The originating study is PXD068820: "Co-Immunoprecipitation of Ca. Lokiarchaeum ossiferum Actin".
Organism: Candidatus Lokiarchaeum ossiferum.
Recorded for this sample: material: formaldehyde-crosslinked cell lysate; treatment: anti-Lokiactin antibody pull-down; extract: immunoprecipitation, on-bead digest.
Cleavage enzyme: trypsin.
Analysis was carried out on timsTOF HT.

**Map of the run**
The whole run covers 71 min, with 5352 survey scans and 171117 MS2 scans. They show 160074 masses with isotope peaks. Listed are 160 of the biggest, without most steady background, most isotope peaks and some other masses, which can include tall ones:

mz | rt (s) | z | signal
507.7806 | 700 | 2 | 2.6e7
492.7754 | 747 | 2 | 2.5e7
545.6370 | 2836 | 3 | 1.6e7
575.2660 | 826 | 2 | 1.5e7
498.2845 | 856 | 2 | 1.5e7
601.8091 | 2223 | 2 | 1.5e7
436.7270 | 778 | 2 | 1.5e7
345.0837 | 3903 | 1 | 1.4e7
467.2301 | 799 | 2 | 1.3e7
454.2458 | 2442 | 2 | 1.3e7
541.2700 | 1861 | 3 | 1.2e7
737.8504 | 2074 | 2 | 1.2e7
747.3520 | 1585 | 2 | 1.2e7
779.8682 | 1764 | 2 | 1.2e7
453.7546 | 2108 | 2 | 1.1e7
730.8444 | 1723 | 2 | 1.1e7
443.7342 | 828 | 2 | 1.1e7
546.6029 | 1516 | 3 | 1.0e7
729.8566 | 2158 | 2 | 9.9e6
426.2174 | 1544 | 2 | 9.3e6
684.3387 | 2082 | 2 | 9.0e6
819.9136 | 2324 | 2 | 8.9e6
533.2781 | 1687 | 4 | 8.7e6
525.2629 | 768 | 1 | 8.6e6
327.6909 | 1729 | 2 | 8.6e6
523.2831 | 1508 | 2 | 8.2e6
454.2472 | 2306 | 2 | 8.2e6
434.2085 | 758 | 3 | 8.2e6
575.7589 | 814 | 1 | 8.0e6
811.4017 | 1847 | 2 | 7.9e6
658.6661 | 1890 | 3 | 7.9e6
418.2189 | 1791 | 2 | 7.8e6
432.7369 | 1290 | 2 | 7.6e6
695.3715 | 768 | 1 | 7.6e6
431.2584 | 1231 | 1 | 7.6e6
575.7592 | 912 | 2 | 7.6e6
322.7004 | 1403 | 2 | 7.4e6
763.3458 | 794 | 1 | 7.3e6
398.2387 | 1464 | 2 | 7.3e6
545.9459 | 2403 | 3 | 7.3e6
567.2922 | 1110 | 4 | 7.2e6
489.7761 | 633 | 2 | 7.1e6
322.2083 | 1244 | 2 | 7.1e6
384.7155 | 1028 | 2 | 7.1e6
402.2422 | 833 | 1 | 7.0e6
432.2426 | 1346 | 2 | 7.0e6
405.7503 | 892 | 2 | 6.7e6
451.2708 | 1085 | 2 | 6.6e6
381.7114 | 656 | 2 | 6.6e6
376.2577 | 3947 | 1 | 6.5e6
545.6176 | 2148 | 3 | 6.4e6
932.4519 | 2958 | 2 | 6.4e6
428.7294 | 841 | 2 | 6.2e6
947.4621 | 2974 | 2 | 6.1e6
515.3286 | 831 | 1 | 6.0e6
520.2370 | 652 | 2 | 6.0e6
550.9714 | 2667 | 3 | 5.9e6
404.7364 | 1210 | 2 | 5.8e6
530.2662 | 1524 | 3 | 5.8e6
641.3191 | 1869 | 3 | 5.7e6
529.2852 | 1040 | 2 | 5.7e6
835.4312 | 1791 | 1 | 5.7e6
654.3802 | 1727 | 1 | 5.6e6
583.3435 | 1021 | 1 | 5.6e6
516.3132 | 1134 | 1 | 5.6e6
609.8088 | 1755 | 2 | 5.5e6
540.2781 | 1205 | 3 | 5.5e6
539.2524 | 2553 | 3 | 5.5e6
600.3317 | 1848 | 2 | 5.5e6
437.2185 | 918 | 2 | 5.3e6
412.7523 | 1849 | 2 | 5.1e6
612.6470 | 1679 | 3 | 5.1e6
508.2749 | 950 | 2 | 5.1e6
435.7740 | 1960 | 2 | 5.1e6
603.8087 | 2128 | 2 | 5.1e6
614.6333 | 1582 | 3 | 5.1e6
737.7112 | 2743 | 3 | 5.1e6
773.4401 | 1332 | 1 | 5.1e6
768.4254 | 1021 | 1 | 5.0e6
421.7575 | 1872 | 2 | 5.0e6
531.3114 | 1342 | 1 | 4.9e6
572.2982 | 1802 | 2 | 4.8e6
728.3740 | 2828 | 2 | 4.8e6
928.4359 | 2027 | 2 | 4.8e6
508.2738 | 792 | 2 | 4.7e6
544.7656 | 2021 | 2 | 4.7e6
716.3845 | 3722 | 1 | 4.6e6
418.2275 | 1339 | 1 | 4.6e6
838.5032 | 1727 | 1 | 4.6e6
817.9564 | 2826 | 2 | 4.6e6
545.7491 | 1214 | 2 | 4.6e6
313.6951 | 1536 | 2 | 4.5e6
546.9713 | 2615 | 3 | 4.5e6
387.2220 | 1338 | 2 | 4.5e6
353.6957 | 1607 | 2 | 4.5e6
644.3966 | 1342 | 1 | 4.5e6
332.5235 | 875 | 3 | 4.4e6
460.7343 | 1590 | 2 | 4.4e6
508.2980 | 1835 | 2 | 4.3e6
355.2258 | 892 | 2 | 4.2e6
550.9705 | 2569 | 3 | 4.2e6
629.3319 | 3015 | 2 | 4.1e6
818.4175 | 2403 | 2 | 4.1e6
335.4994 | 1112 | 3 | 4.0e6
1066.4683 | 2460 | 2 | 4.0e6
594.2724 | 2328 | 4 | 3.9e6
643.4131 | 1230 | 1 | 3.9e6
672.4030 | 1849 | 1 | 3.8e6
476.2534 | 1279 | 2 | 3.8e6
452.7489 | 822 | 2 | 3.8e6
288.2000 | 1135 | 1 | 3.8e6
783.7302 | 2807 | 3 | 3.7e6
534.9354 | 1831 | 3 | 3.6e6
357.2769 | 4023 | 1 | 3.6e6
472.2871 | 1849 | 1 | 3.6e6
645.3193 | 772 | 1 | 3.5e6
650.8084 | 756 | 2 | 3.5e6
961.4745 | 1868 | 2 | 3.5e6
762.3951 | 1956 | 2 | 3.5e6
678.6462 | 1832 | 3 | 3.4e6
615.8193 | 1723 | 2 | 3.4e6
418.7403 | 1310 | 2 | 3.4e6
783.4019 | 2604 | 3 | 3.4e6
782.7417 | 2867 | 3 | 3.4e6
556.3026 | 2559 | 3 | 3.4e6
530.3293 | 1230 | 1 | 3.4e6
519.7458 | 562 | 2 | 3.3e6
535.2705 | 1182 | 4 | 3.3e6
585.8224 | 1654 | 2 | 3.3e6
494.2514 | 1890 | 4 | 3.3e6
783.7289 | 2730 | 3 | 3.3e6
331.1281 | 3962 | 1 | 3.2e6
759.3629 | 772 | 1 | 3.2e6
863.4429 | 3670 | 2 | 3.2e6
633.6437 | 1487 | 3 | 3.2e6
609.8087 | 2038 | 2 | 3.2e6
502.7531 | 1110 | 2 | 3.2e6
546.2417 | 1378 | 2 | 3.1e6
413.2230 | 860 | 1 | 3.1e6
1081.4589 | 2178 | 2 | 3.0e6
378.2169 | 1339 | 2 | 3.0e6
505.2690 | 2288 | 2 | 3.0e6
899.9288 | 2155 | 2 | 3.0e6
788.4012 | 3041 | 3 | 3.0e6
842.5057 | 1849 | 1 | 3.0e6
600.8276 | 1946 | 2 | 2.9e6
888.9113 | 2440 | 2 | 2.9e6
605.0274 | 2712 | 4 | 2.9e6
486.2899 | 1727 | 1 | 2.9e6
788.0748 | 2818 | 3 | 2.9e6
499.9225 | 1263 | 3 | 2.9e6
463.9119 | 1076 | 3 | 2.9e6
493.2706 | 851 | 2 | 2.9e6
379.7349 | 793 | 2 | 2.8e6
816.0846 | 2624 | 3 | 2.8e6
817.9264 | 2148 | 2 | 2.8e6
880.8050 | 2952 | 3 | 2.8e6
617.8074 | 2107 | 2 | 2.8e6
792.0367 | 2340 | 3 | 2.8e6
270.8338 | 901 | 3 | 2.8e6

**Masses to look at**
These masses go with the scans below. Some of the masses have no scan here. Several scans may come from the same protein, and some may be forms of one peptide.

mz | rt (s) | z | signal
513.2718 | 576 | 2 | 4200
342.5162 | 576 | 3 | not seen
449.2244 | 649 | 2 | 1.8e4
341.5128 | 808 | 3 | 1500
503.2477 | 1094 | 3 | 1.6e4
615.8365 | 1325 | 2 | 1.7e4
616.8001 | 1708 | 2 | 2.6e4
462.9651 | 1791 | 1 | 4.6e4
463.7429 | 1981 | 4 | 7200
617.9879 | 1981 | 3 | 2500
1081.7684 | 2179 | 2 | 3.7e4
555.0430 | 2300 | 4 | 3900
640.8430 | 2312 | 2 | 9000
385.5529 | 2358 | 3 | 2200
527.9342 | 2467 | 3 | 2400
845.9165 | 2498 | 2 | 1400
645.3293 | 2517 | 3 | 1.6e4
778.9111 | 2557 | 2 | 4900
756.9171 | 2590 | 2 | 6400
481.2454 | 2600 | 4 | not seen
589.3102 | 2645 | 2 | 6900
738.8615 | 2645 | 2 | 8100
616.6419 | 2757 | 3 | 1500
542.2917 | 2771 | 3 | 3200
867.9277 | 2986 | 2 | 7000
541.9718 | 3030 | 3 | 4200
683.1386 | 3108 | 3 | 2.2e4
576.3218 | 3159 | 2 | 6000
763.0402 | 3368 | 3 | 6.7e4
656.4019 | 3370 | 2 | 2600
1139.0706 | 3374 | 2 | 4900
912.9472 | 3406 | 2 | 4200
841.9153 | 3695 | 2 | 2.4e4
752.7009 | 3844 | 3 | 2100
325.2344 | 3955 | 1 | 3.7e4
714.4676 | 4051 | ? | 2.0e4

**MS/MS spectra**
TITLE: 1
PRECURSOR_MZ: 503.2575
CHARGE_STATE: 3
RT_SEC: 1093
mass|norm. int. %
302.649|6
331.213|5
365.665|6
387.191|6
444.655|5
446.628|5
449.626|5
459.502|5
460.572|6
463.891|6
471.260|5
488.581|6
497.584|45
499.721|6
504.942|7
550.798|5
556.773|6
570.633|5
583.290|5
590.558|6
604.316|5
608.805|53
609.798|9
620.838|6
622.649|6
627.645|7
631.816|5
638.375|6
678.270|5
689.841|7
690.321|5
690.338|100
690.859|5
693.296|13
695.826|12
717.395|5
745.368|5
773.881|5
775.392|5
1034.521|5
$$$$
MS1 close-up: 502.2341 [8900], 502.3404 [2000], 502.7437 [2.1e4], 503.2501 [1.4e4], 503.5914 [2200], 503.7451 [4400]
Annotated peaks: y5+ = 604.316; y6+ = 717.395; y11++ = 608.805; y12++ = 690.338; precursor-NH3+++ = 497.584
Ranked matches:
1. KYGNDNVIASDRR (90%)
From: GDP-L-fucose synthase (NEF87_000166, A0ABY6HKD3)

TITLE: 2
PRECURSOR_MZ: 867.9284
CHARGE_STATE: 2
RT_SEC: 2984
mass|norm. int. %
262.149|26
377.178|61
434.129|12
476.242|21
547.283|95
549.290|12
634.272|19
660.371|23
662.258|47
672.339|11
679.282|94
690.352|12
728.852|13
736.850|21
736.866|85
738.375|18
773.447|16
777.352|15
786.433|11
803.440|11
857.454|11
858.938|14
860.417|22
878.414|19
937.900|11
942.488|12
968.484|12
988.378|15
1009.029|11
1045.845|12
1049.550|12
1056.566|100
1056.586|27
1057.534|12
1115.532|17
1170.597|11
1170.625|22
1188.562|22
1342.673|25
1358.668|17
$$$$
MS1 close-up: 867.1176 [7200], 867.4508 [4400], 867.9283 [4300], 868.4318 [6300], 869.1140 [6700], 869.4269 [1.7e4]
Annotated peaks: y2+ = 262.149; y3+ = 377.178; y4+ = 476.242; y5+ = 547.283; y6+ = 660.371; y7+ = 773.447; y10+ = 1056.566; y11+ = 1170.625; y14++ = 736.866; b6+ = 679.282; b11+ = 1188.562; b13+ = 1358.668; y9-NH3+ = 942.488; b6-NH3+ = 662.258; precursor-H2O++ = 858.938
Ranked matches:
1. YVMGNNPADLLAVDSR (99%)
From: Desmoglein-1 (DSG1, Q02413, Homo sapiens), a common contaminant

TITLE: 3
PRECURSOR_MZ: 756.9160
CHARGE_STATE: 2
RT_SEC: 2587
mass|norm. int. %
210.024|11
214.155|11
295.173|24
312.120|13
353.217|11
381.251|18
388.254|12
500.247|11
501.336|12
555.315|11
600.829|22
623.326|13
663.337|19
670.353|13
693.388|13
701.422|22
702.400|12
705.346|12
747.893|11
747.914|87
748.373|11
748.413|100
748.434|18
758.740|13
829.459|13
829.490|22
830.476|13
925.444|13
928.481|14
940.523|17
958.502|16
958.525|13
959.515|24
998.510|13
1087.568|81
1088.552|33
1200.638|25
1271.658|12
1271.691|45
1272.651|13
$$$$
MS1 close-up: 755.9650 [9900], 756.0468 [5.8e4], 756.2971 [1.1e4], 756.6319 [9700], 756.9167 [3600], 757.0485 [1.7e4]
Annotated peaks: y3+ = 388.254; y4+ = 501.336; y6+ = 701.422; y8+ = 958.525; y9+ = 1087.568; y10++ = 600.829; y11+ = 1271.691; b5+ = 555.315; y8-H2O+ = 940.523; a2+ = 214.155; precursor-H2O++ = 747.914; precursor-NH3++ = 748.413
Ranked matches:
1. QLALEEQEALLQK (99%)
From: Gelsolin-like domain-containing protein (NEF87_003151, A0ABY6HTX3)

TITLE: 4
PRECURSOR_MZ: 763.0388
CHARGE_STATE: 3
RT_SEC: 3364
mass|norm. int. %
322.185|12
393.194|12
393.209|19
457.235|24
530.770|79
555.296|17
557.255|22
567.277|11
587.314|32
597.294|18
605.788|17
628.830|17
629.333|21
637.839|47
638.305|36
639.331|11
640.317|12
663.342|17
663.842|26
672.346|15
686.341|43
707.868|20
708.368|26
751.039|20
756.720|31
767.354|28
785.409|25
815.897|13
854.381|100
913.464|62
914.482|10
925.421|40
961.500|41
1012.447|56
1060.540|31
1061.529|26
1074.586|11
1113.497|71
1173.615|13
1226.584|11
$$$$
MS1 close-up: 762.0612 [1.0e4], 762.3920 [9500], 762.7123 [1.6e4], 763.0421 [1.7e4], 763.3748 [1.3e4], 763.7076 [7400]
Annotated peaks: no assignments
Ranked matches: unknown

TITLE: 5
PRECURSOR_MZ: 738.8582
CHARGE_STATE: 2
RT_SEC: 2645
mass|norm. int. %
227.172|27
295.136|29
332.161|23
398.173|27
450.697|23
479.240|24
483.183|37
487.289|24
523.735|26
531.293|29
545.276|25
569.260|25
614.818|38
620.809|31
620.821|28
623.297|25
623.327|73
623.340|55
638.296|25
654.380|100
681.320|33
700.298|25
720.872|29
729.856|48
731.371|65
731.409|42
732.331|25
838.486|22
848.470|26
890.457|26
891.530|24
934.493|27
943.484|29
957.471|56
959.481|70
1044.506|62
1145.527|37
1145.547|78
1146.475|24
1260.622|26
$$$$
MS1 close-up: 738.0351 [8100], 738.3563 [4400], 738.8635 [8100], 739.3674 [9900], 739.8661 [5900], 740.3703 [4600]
Annotated peaks: y8+ = 957.471; y8++ = 479.240; y9+ = 1044.506; y10+ = 1145.547; b3+ = 332.161; y11-H2O++ = 620.809; precursor-H2O++ = 729.856
Ranked matches:
1. SMLTSYQEFTAAK (90%)
From: BAR domain-containing protein (NEF87_003839, A0ABY6HYC5)

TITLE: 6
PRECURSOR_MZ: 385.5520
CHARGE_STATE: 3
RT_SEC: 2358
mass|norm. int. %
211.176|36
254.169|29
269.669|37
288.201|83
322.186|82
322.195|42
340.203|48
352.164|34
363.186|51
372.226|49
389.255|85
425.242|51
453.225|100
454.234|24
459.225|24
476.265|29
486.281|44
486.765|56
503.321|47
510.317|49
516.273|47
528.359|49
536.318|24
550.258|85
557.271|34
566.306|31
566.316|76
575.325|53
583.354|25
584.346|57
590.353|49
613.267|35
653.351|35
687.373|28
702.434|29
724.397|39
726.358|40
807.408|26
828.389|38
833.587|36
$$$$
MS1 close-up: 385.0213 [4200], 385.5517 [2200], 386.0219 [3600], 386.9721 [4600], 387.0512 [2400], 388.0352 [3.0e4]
Annotated peaks: y3+ = 363.186; y4+ = 476.265; y6+ = 702.434; b3+ = 322.186; b4+ = 453.225; b5+ = 566.316; b6++ = 340.203
Ranked matches:
1. LAHMLLIDTK (80%)
2. none of these (20%)
From: Gelsolin-like domain-containing protein (NEF87_003151, A0ABY6HTX3), if the peptide is right

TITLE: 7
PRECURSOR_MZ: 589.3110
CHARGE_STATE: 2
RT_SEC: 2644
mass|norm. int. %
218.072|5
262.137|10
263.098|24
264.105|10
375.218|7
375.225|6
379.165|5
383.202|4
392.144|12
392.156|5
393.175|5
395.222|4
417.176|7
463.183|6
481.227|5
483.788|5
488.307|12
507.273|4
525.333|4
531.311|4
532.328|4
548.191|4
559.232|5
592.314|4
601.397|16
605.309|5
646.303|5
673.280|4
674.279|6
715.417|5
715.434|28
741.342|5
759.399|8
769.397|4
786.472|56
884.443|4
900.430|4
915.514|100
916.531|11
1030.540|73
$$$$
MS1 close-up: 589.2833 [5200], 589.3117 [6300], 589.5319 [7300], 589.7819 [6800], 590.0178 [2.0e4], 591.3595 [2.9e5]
Annotated peaks: y2+ = 262.137; y3+ = 375.225; y4+ = 488.307; y5+ = 601.397; y6+ = 715.434; y7+ = 786.472; y8+ = 915.514; y9+ = 1030.540; b3+ = 392.144; b4+ = 463.183; b6-NH3+ = 673.280
Ranked matches:
1. FDEANILLDK (99%)
From: Uncharacterized protein (NEF87_001843, A0ABY6HQE2)

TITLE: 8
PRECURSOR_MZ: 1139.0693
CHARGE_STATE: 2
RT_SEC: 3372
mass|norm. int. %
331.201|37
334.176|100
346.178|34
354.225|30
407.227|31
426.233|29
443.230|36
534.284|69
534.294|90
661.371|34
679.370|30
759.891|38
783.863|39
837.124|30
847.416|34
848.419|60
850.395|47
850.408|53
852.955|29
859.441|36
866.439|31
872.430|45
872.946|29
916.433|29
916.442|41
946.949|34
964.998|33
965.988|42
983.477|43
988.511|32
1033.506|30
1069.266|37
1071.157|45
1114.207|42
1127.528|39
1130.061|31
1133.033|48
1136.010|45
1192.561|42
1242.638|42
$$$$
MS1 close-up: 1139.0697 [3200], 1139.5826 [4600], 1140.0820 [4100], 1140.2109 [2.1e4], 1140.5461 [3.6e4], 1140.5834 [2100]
Annotated peaks: y7+ = 850.408; y15++ = 872.430; b3+ = 334.176; b5+ = 534.294; b8+ = 847.416; precursor-H2O++ = 1130.061; int. SPQI = 426.233
Ranked matches:
1. AVYLSPESPQIEIGDNEFLR (60%)
2. none of these (40%)
From: Uncharacterized protein (NEF87_001843, A0ABY6HQE2), if the peptide is right

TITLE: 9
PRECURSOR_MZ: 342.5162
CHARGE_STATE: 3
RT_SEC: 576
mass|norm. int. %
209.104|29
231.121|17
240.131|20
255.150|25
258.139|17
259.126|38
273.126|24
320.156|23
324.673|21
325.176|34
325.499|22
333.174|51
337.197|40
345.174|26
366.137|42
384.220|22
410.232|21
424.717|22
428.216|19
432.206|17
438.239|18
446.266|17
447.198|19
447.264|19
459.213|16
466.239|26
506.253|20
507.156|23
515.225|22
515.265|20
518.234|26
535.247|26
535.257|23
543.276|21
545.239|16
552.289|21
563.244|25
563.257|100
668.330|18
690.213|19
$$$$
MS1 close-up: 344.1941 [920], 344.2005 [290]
Annotated peaks: y3+ = 333.174; y4+ = 446.266; y6++ = 345.174; b3+ = 337.197; b4+ = 466.239; y2-NH3+ = 259.126; y5-NH3+ = 543.276; b5-NH3+ = 563.257
Ranked matches:
1. KHAENLGEK (80%)
2. none of these (20%)
From: Uncharacterized protein (NEF87_001843, A0ABY6HQE2), if the peptide is right

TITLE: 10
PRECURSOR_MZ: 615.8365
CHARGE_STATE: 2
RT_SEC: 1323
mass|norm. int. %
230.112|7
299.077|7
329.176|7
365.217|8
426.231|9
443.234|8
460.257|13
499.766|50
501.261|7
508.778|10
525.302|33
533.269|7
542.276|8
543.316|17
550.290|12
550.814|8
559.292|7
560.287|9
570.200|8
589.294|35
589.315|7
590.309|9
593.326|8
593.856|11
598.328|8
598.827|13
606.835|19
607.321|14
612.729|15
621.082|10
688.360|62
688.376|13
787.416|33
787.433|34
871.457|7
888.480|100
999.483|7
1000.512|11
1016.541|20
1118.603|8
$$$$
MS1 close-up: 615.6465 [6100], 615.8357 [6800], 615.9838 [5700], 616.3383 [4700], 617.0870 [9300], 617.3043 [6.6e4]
Annotated peaks: y4+ = 460.257; y5+ = 589.294; y6+ = 688.360; y7+ = 787.433; y8+ = 888.480; y9+ = 1016.541; y9++ = 508.778; y10++ = 559.292; b5+ = 543.316; y3-NH3+ = 329.176; y8-NH3+ = 871.457; y9-H2O++ = 499.766; y10-H2O++ = 550.290; b4-H2O+ = 426.231; b5-H2O+ = 525.302; precursor-H2O++ = 606.835; precursor-NH3++ = 607.321
Ranked matches:
1. LTQTVVENQAK (99%)
From: Gelsolin-like domain-containing protein (NEF87_003151, A0ABY6HTX3)

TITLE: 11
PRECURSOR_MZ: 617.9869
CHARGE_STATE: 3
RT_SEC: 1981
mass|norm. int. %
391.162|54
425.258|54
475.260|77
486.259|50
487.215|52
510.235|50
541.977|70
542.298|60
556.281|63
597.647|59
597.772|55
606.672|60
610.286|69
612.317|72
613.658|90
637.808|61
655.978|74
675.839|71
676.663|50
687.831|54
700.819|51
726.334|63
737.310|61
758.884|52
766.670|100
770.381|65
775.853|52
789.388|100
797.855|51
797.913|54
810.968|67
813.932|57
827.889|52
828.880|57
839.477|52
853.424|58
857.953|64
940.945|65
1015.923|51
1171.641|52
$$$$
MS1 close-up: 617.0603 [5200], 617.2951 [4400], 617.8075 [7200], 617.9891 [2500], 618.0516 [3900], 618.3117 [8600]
Annotated peaks: y14++ = 857.953; b13++ = 789.388; b14++ = 853.424; y4-NH3+ = 486.259; y13-NH3++ = 813.932; b10-NH3++ = 610.286; precursor-NH3+++ = 612.317
Ranked matches:
1. HAQHFDKPQFILDQK (60%)
2. none of these (40%)
From: Uncharacterized protein (NEF87_001843, A0ABY6HQE2), if the peptide is right

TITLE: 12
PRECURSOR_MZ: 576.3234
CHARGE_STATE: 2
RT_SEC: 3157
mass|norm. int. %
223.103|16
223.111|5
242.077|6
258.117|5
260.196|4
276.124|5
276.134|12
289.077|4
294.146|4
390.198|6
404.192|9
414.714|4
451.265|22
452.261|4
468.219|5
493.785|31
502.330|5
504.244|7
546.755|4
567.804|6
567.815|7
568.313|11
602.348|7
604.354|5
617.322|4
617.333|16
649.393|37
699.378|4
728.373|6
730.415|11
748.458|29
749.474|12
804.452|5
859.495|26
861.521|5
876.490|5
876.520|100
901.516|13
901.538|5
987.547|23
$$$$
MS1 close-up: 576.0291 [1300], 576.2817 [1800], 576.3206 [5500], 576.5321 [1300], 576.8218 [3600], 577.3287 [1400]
Annotated peaks: y2+ = 260.196; y4+ = 502.330; y5+ = 649.393; y6+ = 748.458; y7+ = 876.520; b2+ = 276.134; b3+ = 404.192; y7-NH3+ = 859.495; y8-H2O++ = 493.785; b8-H2O+ = 987.547; precursor-NH3++ = 567.815; int. QVFE = 504.244
Ranked matches:
1. FQQVFELLK (99%)
From: Gelsolin-like domain-containing protein (NEF87_003151, A0ABY6HTX3)

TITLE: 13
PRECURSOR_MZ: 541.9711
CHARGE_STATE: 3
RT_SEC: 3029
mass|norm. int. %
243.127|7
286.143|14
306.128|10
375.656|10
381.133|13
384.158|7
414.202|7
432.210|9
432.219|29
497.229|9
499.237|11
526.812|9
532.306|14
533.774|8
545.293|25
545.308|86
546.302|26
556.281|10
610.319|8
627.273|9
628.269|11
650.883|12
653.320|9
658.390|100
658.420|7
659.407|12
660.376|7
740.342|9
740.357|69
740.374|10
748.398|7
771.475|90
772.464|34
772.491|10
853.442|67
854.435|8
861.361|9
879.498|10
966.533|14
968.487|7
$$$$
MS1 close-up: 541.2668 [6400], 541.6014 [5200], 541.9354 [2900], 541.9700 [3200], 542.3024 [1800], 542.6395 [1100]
Annotated peaks: y3+ = 432.219; y4+ = 545.308; y5+ = 658.390; y6+ = 771.475; b6+ = 627.273; b7+ = 740.357; b8+ = 853.442; b9+ = 966.533; int. PNGDLI = 610.319
Ranked matches:
1. DKPNGDLIILIEQR (90%)
From: Uncharacterized protein (NEF87_001843, A0ABY6HQE2)

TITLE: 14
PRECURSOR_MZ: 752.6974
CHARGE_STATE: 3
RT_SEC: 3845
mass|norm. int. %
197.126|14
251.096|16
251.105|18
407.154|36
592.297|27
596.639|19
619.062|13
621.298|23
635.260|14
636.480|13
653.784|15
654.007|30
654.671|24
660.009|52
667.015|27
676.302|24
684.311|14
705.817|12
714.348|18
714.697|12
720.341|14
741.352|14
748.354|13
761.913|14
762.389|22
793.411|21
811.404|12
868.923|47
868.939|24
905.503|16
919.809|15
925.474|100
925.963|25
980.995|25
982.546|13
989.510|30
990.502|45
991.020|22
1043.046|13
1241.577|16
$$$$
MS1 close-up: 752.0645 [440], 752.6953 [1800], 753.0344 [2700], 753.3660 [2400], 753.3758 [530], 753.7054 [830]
Annotated peaks: y6+ = 592.297; y9+ = 905.503; y15++ = 811.404; y16++ = 868.923; y17++ = 925.474; y18++ = 989.510; b3+ = 407.154; b5+ = 635.260; b11++ = 676.302; y18-NH3++ = 980.995; a2+ = 251.105
Ranked matches:
1. DYQIDTIYHMASLLSATGEK (90%)
From: GDP-L-fucose synthase (NEF87_000166, A0ABY6HKD3)

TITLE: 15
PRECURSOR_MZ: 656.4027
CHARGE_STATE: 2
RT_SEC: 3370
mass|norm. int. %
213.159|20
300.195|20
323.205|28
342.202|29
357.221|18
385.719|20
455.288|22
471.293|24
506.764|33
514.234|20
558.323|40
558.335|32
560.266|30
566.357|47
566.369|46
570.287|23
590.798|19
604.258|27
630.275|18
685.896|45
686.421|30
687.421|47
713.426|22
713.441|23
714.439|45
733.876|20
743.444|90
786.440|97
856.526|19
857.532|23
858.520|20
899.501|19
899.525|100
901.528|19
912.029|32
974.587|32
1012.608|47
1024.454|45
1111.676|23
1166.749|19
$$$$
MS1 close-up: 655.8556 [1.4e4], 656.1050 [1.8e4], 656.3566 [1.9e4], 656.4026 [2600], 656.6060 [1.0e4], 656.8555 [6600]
Annotated peaks: y6+ = 686.421; y7+ = 743.444; y8+ = 856.526; b2+ = 213.159; b3+ = 342.202; b4+ = 455.288; y6+ iso1 = 687.421; y8+ iso1 = 857.532
Ranked matches:
1. IVELIGGVILER via the M+1 peak (80%)
2. none of these (20%)
From: Uncharacterized protein (NEF87_001843, A0ABY6HQE2), if the peptide is right

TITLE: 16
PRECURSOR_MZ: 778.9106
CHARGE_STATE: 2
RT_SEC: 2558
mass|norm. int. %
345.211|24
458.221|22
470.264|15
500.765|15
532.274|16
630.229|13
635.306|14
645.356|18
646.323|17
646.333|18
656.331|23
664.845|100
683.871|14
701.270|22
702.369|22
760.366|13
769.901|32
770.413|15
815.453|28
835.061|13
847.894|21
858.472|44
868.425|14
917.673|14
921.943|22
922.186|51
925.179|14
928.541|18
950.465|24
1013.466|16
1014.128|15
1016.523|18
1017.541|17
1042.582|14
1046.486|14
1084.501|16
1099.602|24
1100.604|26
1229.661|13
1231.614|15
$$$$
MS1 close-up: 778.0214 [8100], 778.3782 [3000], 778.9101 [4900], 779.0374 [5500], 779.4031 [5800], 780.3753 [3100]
Annotated peaks: y3+ = 345.211; y6+ = 702.369; y7+ = 815.453; y8+ = 928.541; y9+ = 1042.582; y10+ = 1099.602; b4+ = 458.221; precursor-H2O++ = 769.901; int. NIIE = 470.264; y10+ iso1 = 1100.604
Ranked matches:
1. LNTEGNIIEIDPTK (90%)
From: Gelsolin-like domain-containing protein (NEF87_003151, A0ABY6HTX3)
Apparently also in the isolation window: DDPSQSANVLGEAQK/2 at m/z 779.87, with y5+ = 532.274; y6+ = 645.356; y8+ = 858.472; b11+ = 1084.501

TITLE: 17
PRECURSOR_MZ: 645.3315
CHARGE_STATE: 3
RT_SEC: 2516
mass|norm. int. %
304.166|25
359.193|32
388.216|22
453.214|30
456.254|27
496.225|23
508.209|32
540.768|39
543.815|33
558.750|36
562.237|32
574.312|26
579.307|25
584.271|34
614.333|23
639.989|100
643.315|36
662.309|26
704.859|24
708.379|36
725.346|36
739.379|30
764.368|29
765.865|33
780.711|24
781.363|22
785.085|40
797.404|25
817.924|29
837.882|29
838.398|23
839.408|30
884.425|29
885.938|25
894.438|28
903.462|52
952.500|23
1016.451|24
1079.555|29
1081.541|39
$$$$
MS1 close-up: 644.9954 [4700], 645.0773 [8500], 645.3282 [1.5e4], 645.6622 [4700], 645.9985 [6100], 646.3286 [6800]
Annotated peaks: y8+ = 1079.555; y12++ = 739.379; y15++ = 903.462; b6+ = 643.315; b13++ = 764.368; b15++ = 894.438; b7-NH3+ = 725.346; b15-NH3++ = 885.938
Ranked matches:
1. KVNDADVIEEEERFIK (60%)
2. none of these (40%)
From: Gelsolin-like domain-containing protein (NEF87_003151, A0ABY6HTX3), if the peptide is right

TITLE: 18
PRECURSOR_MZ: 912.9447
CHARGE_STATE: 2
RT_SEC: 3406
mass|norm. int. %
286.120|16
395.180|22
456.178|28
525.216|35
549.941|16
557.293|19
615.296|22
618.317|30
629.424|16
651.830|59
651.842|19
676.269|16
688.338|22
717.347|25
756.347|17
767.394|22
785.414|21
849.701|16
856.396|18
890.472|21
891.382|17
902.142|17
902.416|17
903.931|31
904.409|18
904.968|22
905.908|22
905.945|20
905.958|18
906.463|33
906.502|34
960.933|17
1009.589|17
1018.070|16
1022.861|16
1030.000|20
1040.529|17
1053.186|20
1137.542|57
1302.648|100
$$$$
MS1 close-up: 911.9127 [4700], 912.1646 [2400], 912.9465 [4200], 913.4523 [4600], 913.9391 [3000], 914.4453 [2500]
Annotated peaks: y10+ = 1137.542; y15++ = 856.396; b5+ = 557.293; b6+ = 688.338; precursor-H2O++ = 903.931
Ranked matches:
1. ISIDQMSNAAFEELEK (90%)
From: Gelsolin-like domain-containing protein (NEF87_003151, A0ABY6HTX3)

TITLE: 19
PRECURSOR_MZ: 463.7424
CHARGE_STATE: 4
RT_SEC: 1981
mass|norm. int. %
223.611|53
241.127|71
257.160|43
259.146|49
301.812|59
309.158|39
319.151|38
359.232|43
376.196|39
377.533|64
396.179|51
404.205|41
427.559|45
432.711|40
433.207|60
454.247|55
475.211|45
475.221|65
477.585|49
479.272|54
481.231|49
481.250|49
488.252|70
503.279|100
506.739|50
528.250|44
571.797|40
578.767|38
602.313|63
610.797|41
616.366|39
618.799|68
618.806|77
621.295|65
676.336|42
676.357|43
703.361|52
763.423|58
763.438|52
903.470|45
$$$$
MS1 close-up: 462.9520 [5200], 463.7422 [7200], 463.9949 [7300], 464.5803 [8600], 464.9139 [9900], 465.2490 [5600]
Annotated peaks: y4+ = 503.279; y5+ = 616.366; y6+ = 763.438; b5+ = 621.295; b7++ = 432.711; b8++ = 481.231; b10++ = 618.799; b12+++ = 488.252; y2-H2O+ = 257.160; b3-H2O+ = 319.151
Ranked matches:
1. HAQHFDKPQFILDQK (99%)
From: Uncharacterized protein (NEF87_001843, A0ABY6HQE2)

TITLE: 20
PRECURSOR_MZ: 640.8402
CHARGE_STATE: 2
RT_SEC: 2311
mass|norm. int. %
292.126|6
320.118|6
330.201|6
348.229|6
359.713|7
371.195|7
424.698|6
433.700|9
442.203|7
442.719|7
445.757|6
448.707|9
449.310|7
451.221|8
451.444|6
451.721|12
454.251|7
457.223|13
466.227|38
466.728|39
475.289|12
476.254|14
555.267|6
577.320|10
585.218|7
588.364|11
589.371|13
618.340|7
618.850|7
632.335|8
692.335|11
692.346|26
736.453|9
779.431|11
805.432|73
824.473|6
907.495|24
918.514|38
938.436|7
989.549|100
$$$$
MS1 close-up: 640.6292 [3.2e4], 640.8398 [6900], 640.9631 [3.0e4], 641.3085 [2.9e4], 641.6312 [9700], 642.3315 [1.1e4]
Annotated peaks: y5+ = 577.320; y6+ = 692.346; y7+ = 805.432; y8+ = 918.514; y9+ = 989.549; b2+ = 292.126; b4+ = 476.254; precursor-NH3++ = 632.335
Ranked matches:
1. YQAILDTVTEK (99%)
From: Gelsolin-like domain-containing protein (NEF87_003151, A0ABY6HTX3)

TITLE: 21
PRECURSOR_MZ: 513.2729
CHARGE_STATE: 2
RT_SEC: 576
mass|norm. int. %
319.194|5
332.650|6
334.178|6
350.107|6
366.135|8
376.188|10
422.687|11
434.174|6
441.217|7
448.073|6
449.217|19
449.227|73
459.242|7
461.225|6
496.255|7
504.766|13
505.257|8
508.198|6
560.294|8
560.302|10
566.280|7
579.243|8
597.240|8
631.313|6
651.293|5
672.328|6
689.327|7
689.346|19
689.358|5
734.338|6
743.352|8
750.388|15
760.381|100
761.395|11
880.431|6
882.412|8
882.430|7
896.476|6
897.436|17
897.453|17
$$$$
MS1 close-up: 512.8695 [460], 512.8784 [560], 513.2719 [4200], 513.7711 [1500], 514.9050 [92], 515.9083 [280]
Annotated peaks: y5+ = 560.302; y6+ = 689.346; y7+ = 760.381; y8+ = 897.436; y8++ = 449.227; b7+ = 750.388; y7-NH3+ = 743.352; b4-NH3+ = 449.217
Ranked matches:
1. KHAENLGEK (99%)
From: Uncharacterized protein (NEF87_001843, A0ABY6HQE2)

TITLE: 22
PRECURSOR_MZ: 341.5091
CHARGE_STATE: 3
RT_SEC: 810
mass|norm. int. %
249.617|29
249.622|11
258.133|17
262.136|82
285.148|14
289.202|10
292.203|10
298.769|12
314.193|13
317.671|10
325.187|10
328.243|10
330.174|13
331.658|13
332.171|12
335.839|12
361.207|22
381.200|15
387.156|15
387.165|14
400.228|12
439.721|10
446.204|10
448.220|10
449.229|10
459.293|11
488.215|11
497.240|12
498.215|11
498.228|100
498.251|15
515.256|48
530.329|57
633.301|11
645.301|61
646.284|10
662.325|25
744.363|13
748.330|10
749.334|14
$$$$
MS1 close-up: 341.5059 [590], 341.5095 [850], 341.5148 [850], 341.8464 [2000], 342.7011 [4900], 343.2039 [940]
Annotated peaks: y2+ = 262.136; y3+ = 361.207; b3+ = 400.228; b4+ = 515.256; b4++ = 258.133; b5+ = 662.325; b6++ = 381.200; b4-H2O+ = 497.240; b4-NH3+ = 498.228; b4-NH3++ = 249.617; b5-NH3+ = 645.301; b6-NH3+ = 744.363; precursor-NH3+++ = 335.839
Ranked matches:
1. KRDDFVDK (75%)
2. none of these (25%)
From: Uncharacterized protein (NEF87_001843, A0ABY6HQE2), if the peptide is right

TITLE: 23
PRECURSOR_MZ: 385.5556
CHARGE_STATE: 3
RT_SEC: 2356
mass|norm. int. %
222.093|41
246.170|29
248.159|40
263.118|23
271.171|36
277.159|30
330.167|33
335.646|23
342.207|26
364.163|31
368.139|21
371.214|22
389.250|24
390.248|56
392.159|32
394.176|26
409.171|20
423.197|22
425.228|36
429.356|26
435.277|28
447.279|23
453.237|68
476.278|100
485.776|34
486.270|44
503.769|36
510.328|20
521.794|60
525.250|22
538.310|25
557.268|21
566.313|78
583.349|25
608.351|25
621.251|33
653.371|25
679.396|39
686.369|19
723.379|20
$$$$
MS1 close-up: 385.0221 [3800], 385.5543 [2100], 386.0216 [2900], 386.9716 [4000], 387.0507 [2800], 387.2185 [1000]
Annotated peaks: y2+ = 248.159; y4+ = 476.278; y8++ = 485.776; b5+ = 566.313; b6+ = 679.396; int. IDT = 330.167
Ranked matches:
1. LAHMLLIDTK (90%)
From: Gelsolin-like domain-containing protein (NEF87_003151, A0ABY6HTX3)

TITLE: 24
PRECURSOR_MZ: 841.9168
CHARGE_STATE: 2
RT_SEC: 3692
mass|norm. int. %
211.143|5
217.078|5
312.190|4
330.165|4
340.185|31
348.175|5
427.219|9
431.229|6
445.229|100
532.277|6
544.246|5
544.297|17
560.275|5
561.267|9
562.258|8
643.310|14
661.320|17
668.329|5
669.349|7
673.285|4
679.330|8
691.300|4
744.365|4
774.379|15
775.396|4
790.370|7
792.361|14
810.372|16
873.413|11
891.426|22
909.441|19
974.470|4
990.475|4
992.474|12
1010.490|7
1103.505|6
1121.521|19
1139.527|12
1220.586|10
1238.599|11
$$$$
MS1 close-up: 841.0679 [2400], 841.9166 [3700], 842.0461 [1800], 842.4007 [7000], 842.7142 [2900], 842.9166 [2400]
Annotated peaks: y7+ = 909.441; y8+ = 1010.490; y7-H2O+ = 891.426; y8-H2O+ = 992.474
Ranked matches:
1. NTGEIRTMNNFLDR via the M+2 peak (55%)
2. none of these (45%)
From: Desmoglein-1 (DSG1, Q02413, Homo sapiens), a common contaminant, if the peptide is right

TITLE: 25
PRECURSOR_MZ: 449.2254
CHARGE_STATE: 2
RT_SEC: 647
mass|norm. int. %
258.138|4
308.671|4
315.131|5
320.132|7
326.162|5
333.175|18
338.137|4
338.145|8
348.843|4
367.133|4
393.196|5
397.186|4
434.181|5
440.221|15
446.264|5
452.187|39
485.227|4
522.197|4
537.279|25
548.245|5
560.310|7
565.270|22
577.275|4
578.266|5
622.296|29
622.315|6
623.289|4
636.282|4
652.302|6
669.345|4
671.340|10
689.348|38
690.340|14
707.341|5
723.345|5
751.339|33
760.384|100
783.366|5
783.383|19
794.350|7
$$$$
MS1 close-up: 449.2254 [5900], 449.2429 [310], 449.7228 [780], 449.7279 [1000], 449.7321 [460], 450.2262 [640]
Relative to scan 21, this peptide measures about 128.10 Da lighter. Shared peaks include that scan's y5+, y6+ and y7+. Moved by the same mass: scan 21's b7+ to 622.296 (b6+ here).
Annotated peaks: y3+ = 333.175; y4+ = 446.264; y5+ = 560.310; y6+ = 689.348; y7+ = 760.384; b3+ = 338.145; b4+ = 452.187; b5+ = 565.270; b6+ = 622.296; b7+ = 751.339; y6-H2O+ = 671.340; b3-H2O+ = 320.132; b4-H2O+ = 434.181; b5-NH3+ = 548.245; a5+ = 537.279; a7+ = 723.345; precursor-H2O++ = 440.221; int. AEN = 315.131
Ranked matches:
1. HAENLGEK (99%)
From: Uncharacterized protein (NEF87_001843, A0ABY6HQE2)

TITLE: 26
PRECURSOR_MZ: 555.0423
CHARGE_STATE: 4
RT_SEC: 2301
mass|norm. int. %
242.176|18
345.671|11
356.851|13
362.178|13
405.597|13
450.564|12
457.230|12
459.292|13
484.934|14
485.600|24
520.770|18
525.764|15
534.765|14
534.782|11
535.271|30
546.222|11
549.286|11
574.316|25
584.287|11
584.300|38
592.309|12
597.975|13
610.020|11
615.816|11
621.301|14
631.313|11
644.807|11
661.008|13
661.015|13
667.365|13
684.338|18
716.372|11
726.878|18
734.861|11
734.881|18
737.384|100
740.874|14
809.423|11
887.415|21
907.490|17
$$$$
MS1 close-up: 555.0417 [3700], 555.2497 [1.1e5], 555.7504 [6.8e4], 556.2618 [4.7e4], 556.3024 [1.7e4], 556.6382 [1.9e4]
Annotated peaks: y4+ = 459.292; y5+ = 574.316; y6+ = 737.384; y8+ = 907.490; b6++ = 345.671; b9++ = 534.765; b9+++ = 356.851; b12++ = 684.338; b13++ = 740.874; b5-H2O+ = 535.271; b8-H2O++ = 457.230; b9-H2O++ = 525.764
Ranked matches:
1. THTNVHQLHLEGLYDAQLK (90%)
From: Gelsolin-like domain-containing protein (NEF87_003151, A0ABY6HTX3)

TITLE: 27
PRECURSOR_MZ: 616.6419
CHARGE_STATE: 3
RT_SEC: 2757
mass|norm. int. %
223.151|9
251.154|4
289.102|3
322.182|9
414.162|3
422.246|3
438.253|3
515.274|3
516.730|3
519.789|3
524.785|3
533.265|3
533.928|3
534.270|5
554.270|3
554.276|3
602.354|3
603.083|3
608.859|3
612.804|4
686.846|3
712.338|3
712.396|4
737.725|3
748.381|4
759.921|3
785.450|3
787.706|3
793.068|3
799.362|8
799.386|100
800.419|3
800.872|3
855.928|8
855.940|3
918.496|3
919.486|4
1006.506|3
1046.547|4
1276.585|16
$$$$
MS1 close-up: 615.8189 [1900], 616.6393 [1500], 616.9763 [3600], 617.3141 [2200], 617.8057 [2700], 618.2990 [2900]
Annotated peaks: y2+ = 322.182; y4+ = 534.270; y9++ = 612.804; y12++ = 799.386; y13++ = 855.928; b2+ = 251.154; a2+ = 223.151
Ranked matches:
1. HIPEFEIEYRPDFR (90%)
From: GDP-L-fucose synthase (NEF87_000166, A0ABY6HKD3)

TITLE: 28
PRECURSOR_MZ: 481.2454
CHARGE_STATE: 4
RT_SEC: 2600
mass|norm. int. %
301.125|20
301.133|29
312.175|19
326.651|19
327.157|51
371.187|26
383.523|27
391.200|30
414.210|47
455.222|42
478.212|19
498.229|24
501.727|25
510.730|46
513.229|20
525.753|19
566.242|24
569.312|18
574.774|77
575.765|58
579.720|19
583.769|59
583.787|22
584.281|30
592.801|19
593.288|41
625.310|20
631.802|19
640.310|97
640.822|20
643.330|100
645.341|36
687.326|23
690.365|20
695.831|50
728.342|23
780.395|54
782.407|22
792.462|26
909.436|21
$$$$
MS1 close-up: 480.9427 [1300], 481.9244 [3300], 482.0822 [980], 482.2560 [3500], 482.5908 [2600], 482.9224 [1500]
Annotated peaks: y2+ = 312.175; y6+ = 780.395; y7+ = 909.436; y7++ = 455.222; y9++ = 583.769; b2+ = 301.133; b3+ = 414.210; b5+ = 643.330; b10++ = 640.310; y8-NH3++ = 510.730; y9-H2O++ = 574.774; y11-NH3++ = 695.831; b4-NH3+ = 498.229; b5-H2O+ = 625.310; b10-NH3++ = 631.802
Ranked matches:
1. WNITQLEQEHSMLHR (90%)
From: Gelsolin-like domain-containing protein (NEF87_003151, A0ABY6HTX3)

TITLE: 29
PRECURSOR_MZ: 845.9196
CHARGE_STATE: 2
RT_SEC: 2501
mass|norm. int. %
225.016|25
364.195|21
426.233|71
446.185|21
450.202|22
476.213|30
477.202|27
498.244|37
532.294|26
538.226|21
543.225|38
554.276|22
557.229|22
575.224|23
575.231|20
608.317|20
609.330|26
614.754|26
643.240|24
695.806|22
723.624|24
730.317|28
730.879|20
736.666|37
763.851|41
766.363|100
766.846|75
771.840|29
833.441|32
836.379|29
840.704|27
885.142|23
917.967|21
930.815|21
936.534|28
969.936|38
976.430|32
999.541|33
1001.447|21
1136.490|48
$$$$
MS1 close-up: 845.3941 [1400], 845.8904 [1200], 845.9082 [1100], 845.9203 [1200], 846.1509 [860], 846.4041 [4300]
Annotated peaks: y4+ = 532.294; b4+ = 446.185; b5+ = 575.231; b5-H2O+ = 557.229; b13-H2O++ = 763.851
Ranked matches:
1. DSKDETLIQEWQAK (60%)
2. none of these (40%)
From: Gelsolin-like domain-containing protein (NEF87_003151, A0ABY6HTX3), if the peptide is right

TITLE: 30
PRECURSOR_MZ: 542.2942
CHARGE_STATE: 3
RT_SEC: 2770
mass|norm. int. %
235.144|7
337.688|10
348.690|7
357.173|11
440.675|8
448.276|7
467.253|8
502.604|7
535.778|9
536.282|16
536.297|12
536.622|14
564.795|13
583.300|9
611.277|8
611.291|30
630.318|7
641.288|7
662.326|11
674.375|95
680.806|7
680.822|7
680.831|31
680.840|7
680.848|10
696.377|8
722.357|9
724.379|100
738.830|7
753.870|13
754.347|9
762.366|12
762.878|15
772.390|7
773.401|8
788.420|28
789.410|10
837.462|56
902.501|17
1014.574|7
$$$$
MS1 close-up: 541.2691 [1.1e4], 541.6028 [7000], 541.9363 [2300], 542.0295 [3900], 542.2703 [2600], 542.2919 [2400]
Annotated peaks: y4+ = 448.276; y6+ = 674.375; y6++ = 337.688; y7+ = 788.420; y9+ = 1014.574; b5+ = 611.291; b6+ = 724.379; b7+ = 837.462; b12++ = 696.377; b8-H2O++ = 467.253; a5+ = 583.300; precursor-H2O+++ = 536.297; precursor-NH3+++ = 536.622
Ranked matches:
1. SRYGFLLNPELTSK (90%)
From: ATP-dependent endonuclease (NEF87_000455, A0ABY6HKX1)

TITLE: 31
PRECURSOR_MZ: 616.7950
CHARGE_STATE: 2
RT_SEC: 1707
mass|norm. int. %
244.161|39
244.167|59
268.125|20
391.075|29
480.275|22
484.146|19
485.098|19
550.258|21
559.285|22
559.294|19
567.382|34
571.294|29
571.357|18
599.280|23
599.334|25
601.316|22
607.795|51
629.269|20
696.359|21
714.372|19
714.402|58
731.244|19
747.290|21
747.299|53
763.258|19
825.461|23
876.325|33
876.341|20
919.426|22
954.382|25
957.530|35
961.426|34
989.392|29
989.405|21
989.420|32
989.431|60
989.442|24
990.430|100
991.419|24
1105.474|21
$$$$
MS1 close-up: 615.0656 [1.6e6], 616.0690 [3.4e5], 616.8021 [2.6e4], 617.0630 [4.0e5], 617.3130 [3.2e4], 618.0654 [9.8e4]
Annotated peaks: y2+ = 244.167; y5+ = 601.316; y6+ = 714.402; y8+ = 957.530; y9++ = 559.285; b6+ = 747.299; b7+ = 876.341; b8+ = 989.420; y7-NH3+ = 825.461; a8+ = 961.426; precursor-H2O++ = 607.795
Ranked matches:
1. DC[Carbamidomethyl]DKLDEIPK (99%)
From: Gelsolin-like domain-containing protein (NEF87_003151, A0ABY6HTX3)

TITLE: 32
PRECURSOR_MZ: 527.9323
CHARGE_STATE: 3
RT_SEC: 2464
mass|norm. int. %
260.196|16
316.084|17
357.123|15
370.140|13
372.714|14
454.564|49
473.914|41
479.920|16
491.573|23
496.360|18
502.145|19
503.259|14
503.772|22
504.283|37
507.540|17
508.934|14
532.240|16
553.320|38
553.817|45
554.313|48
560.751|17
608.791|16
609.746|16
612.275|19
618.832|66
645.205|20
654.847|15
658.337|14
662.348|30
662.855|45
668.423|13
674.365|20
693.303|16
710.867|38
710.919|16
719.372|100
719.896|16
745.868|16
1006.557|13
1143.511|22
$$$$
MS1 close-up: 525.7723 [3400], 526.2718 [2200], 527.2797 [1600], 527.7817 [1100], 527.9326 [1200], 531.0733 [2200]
Annotated peaks: y2+ = 260.196; y6+ = 674.365; y9+ = 1006.557; y10++ = 553.320; y11++ = 618.832; y12++ = 662.348; y13++ = 719.372; y13+++ = 479.920; y13-NH3++ = 710.867; b11-H2O++ = 560.751; y10++ iso1 = 553.817; y12++ iso1 = 662.855
Ranked matches:
1. GSNSMVGKFDDAIIK (99%)
From: Gelsolin-like domain-containing protein (NEF87_003151, A0ABY6HTX3)

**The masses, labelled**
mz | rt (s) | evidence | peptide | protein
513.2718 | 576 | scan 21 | KHAENLGEK | Uncharacterized protein (A0ABY6HQE2)
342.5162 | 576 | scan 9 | KHAENLGEK (uncertain) | Uncharacterized protein (A0ABY6HQE2), if the peptide is right
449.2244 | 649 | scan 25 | HAENLGEK | Uncharacterized protein (A0ABY6HQE2)
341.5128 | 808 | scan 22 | KRDDFVDK (uncertain) | Uncharacterized protein (A0ABY6HQE2), if the peptide is right
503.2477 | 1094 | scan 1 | KYGNDNVIASDRR | GDP-L-fucose synthase (A0ABY6HKD3)
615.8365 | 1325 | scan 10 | LTQTVVENQAK | Gelsolin-like domain-containing protein (A0ABY6HTX3)
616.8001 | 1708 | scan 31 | DC[Carbamidomethyl]DKLDEIPK | Gelsolin-like domain-containing protein (A0ABY6HTX3)
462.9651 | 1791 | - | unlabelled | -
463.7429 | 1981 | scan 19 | HAQHFDKPQFILDQK | Uncharacterized protein (A0ABY6HQE2)
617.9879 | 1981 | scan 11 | HAQHFDKPQFILDQK (uncertain) | Uncharacterized protein (A0ABY6HQE2), if the peptide is right
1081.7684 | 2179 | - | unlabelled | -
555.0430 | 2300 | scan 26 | THTNVHQLHLEGLYDAQLK | Gelsolin-like domain-containing protein (A0ABY6HTX3)
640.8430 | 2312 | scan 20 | YQAILDTVTEK | Gelsolin-like domain-containing protein (A0ABY6HTX3)
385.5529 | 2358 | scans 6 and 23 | LAHMLLIDTK | Gelsolin-like domain-containing protein (A0ABY6HTX3)
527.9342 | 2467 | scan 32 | GSNSMVGKFDDAIIK | Gelsolin-like domain-containing protein (A0ABY6HTX3)
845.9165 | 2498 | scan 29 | DSKDETLIQEWQAK (uncertain) | Gelsolin-like domain-containing protein (A0ABY6HTX3), if the peptide is right
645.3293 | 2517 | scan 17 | KVNDADVIEEEERFIK (uncertain) | Gelsolin-like domain-containing protein (A0ABY6HTX3), if the peptide is right
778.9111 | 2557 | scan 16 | LNTEGNIIEIDPTK | Gelsolin-like domain-containing protein (A0ABY6HTX3)
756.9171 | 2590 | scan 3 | QLALEEQEALLQK | Gelsolin-like domain-containing protein (A0ABY6HTX3)
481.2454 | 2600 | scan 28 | WNITQLEQEHSMLHR | Gelsolin-like domain-containing protein (A0ABY6HTX3)
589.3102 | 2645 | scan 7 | FDEANILLDK | Uncharacterized protein (A0ABY6HQE2)
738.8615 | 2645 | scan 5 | SMLTSYQEFTAAK | BAR domain-containing protein (A0ABY6HYC5)
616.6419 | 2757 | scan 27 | HIPEFEIEYRPDFR | GDP-L-fucose synthase (A0ABY6HKD3)
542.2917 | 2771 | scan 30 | SRYGFLLNPELTSK | ATP-dependent endonuclease (A0ABY6HKX1)
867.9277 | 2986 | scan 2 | YVMGNNPADLLAVDSR | DSG1 of Homo sapiens, a contaminant
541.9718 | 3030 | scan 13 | DKPNGDLIILIEQR | Uncharacterized protein (A0ABY6HQE2)
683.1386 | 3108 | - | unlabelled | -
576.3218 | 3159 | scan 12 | FQQVFELLK | Gelsolin-like domain-containing protein (A0ABY6HTX3)
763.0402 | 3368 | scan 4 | unlabelled | -
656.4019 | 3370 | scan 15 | IVELIGGVILER via the M+1 peak (uncertain) | Uncharacterized protein (A0ABY6HQE2), if the peptide is right
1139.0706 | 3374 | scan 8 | AVYLSPESPQIEIGDNEFLR (uncertain) | Uncharacterized protein (A0ABY6HQE2), if the peptide is right
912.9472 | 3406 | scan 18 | ISIDQMSNAAFEELEK | Gelsolin-like domain-containing protein (A0ABY6HTX3)
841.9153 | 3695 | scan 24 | NTGEIRTMNNFLDR via the M+2 peak (uncertain) | DSG1 of Homo sapiens, a contaminant, if the peptide is right
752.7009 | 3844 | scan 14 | DYQIDTIYHMASLLSATGEK | GDP-L-fucose synthase (A0ABY6HKD3)
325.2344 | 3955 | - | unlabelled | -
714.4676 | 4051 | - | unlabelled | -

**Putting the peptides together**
- Scans 1, 14 and 27: 3 peptides of GDP-L-fucose synthase (NEF87_000166, A0ABY6HKD3). These scans cover residues 24-36, 66-85 and 258-271 of its 316 residues.
- Scans 3, 10, 12, 16, 18, 20, 23, 26, 28, 31 and 32: 11 peptides of Gelsolin-like domain-containing protein (NEF87_003151, A0ABY6HTX3). These scans cover residues 11-24, 129-143, 277-285, 381-390, 460-470, 489-509, 515-527, 717-735, 783-797 and 811-826 of its 847 residues. Scans 6, 17 and 29 may belong here too.
- Scans 7, 13, 19, 21 and 25: 5 peptides of Uncharacterized protein (NEF87_001843, A0ABY6HQE2). These scans cover residues 105-133, 152-161 and 197-205 of its 289 residues. Scans 8, 9, 11, 15 and 22 may belong here too.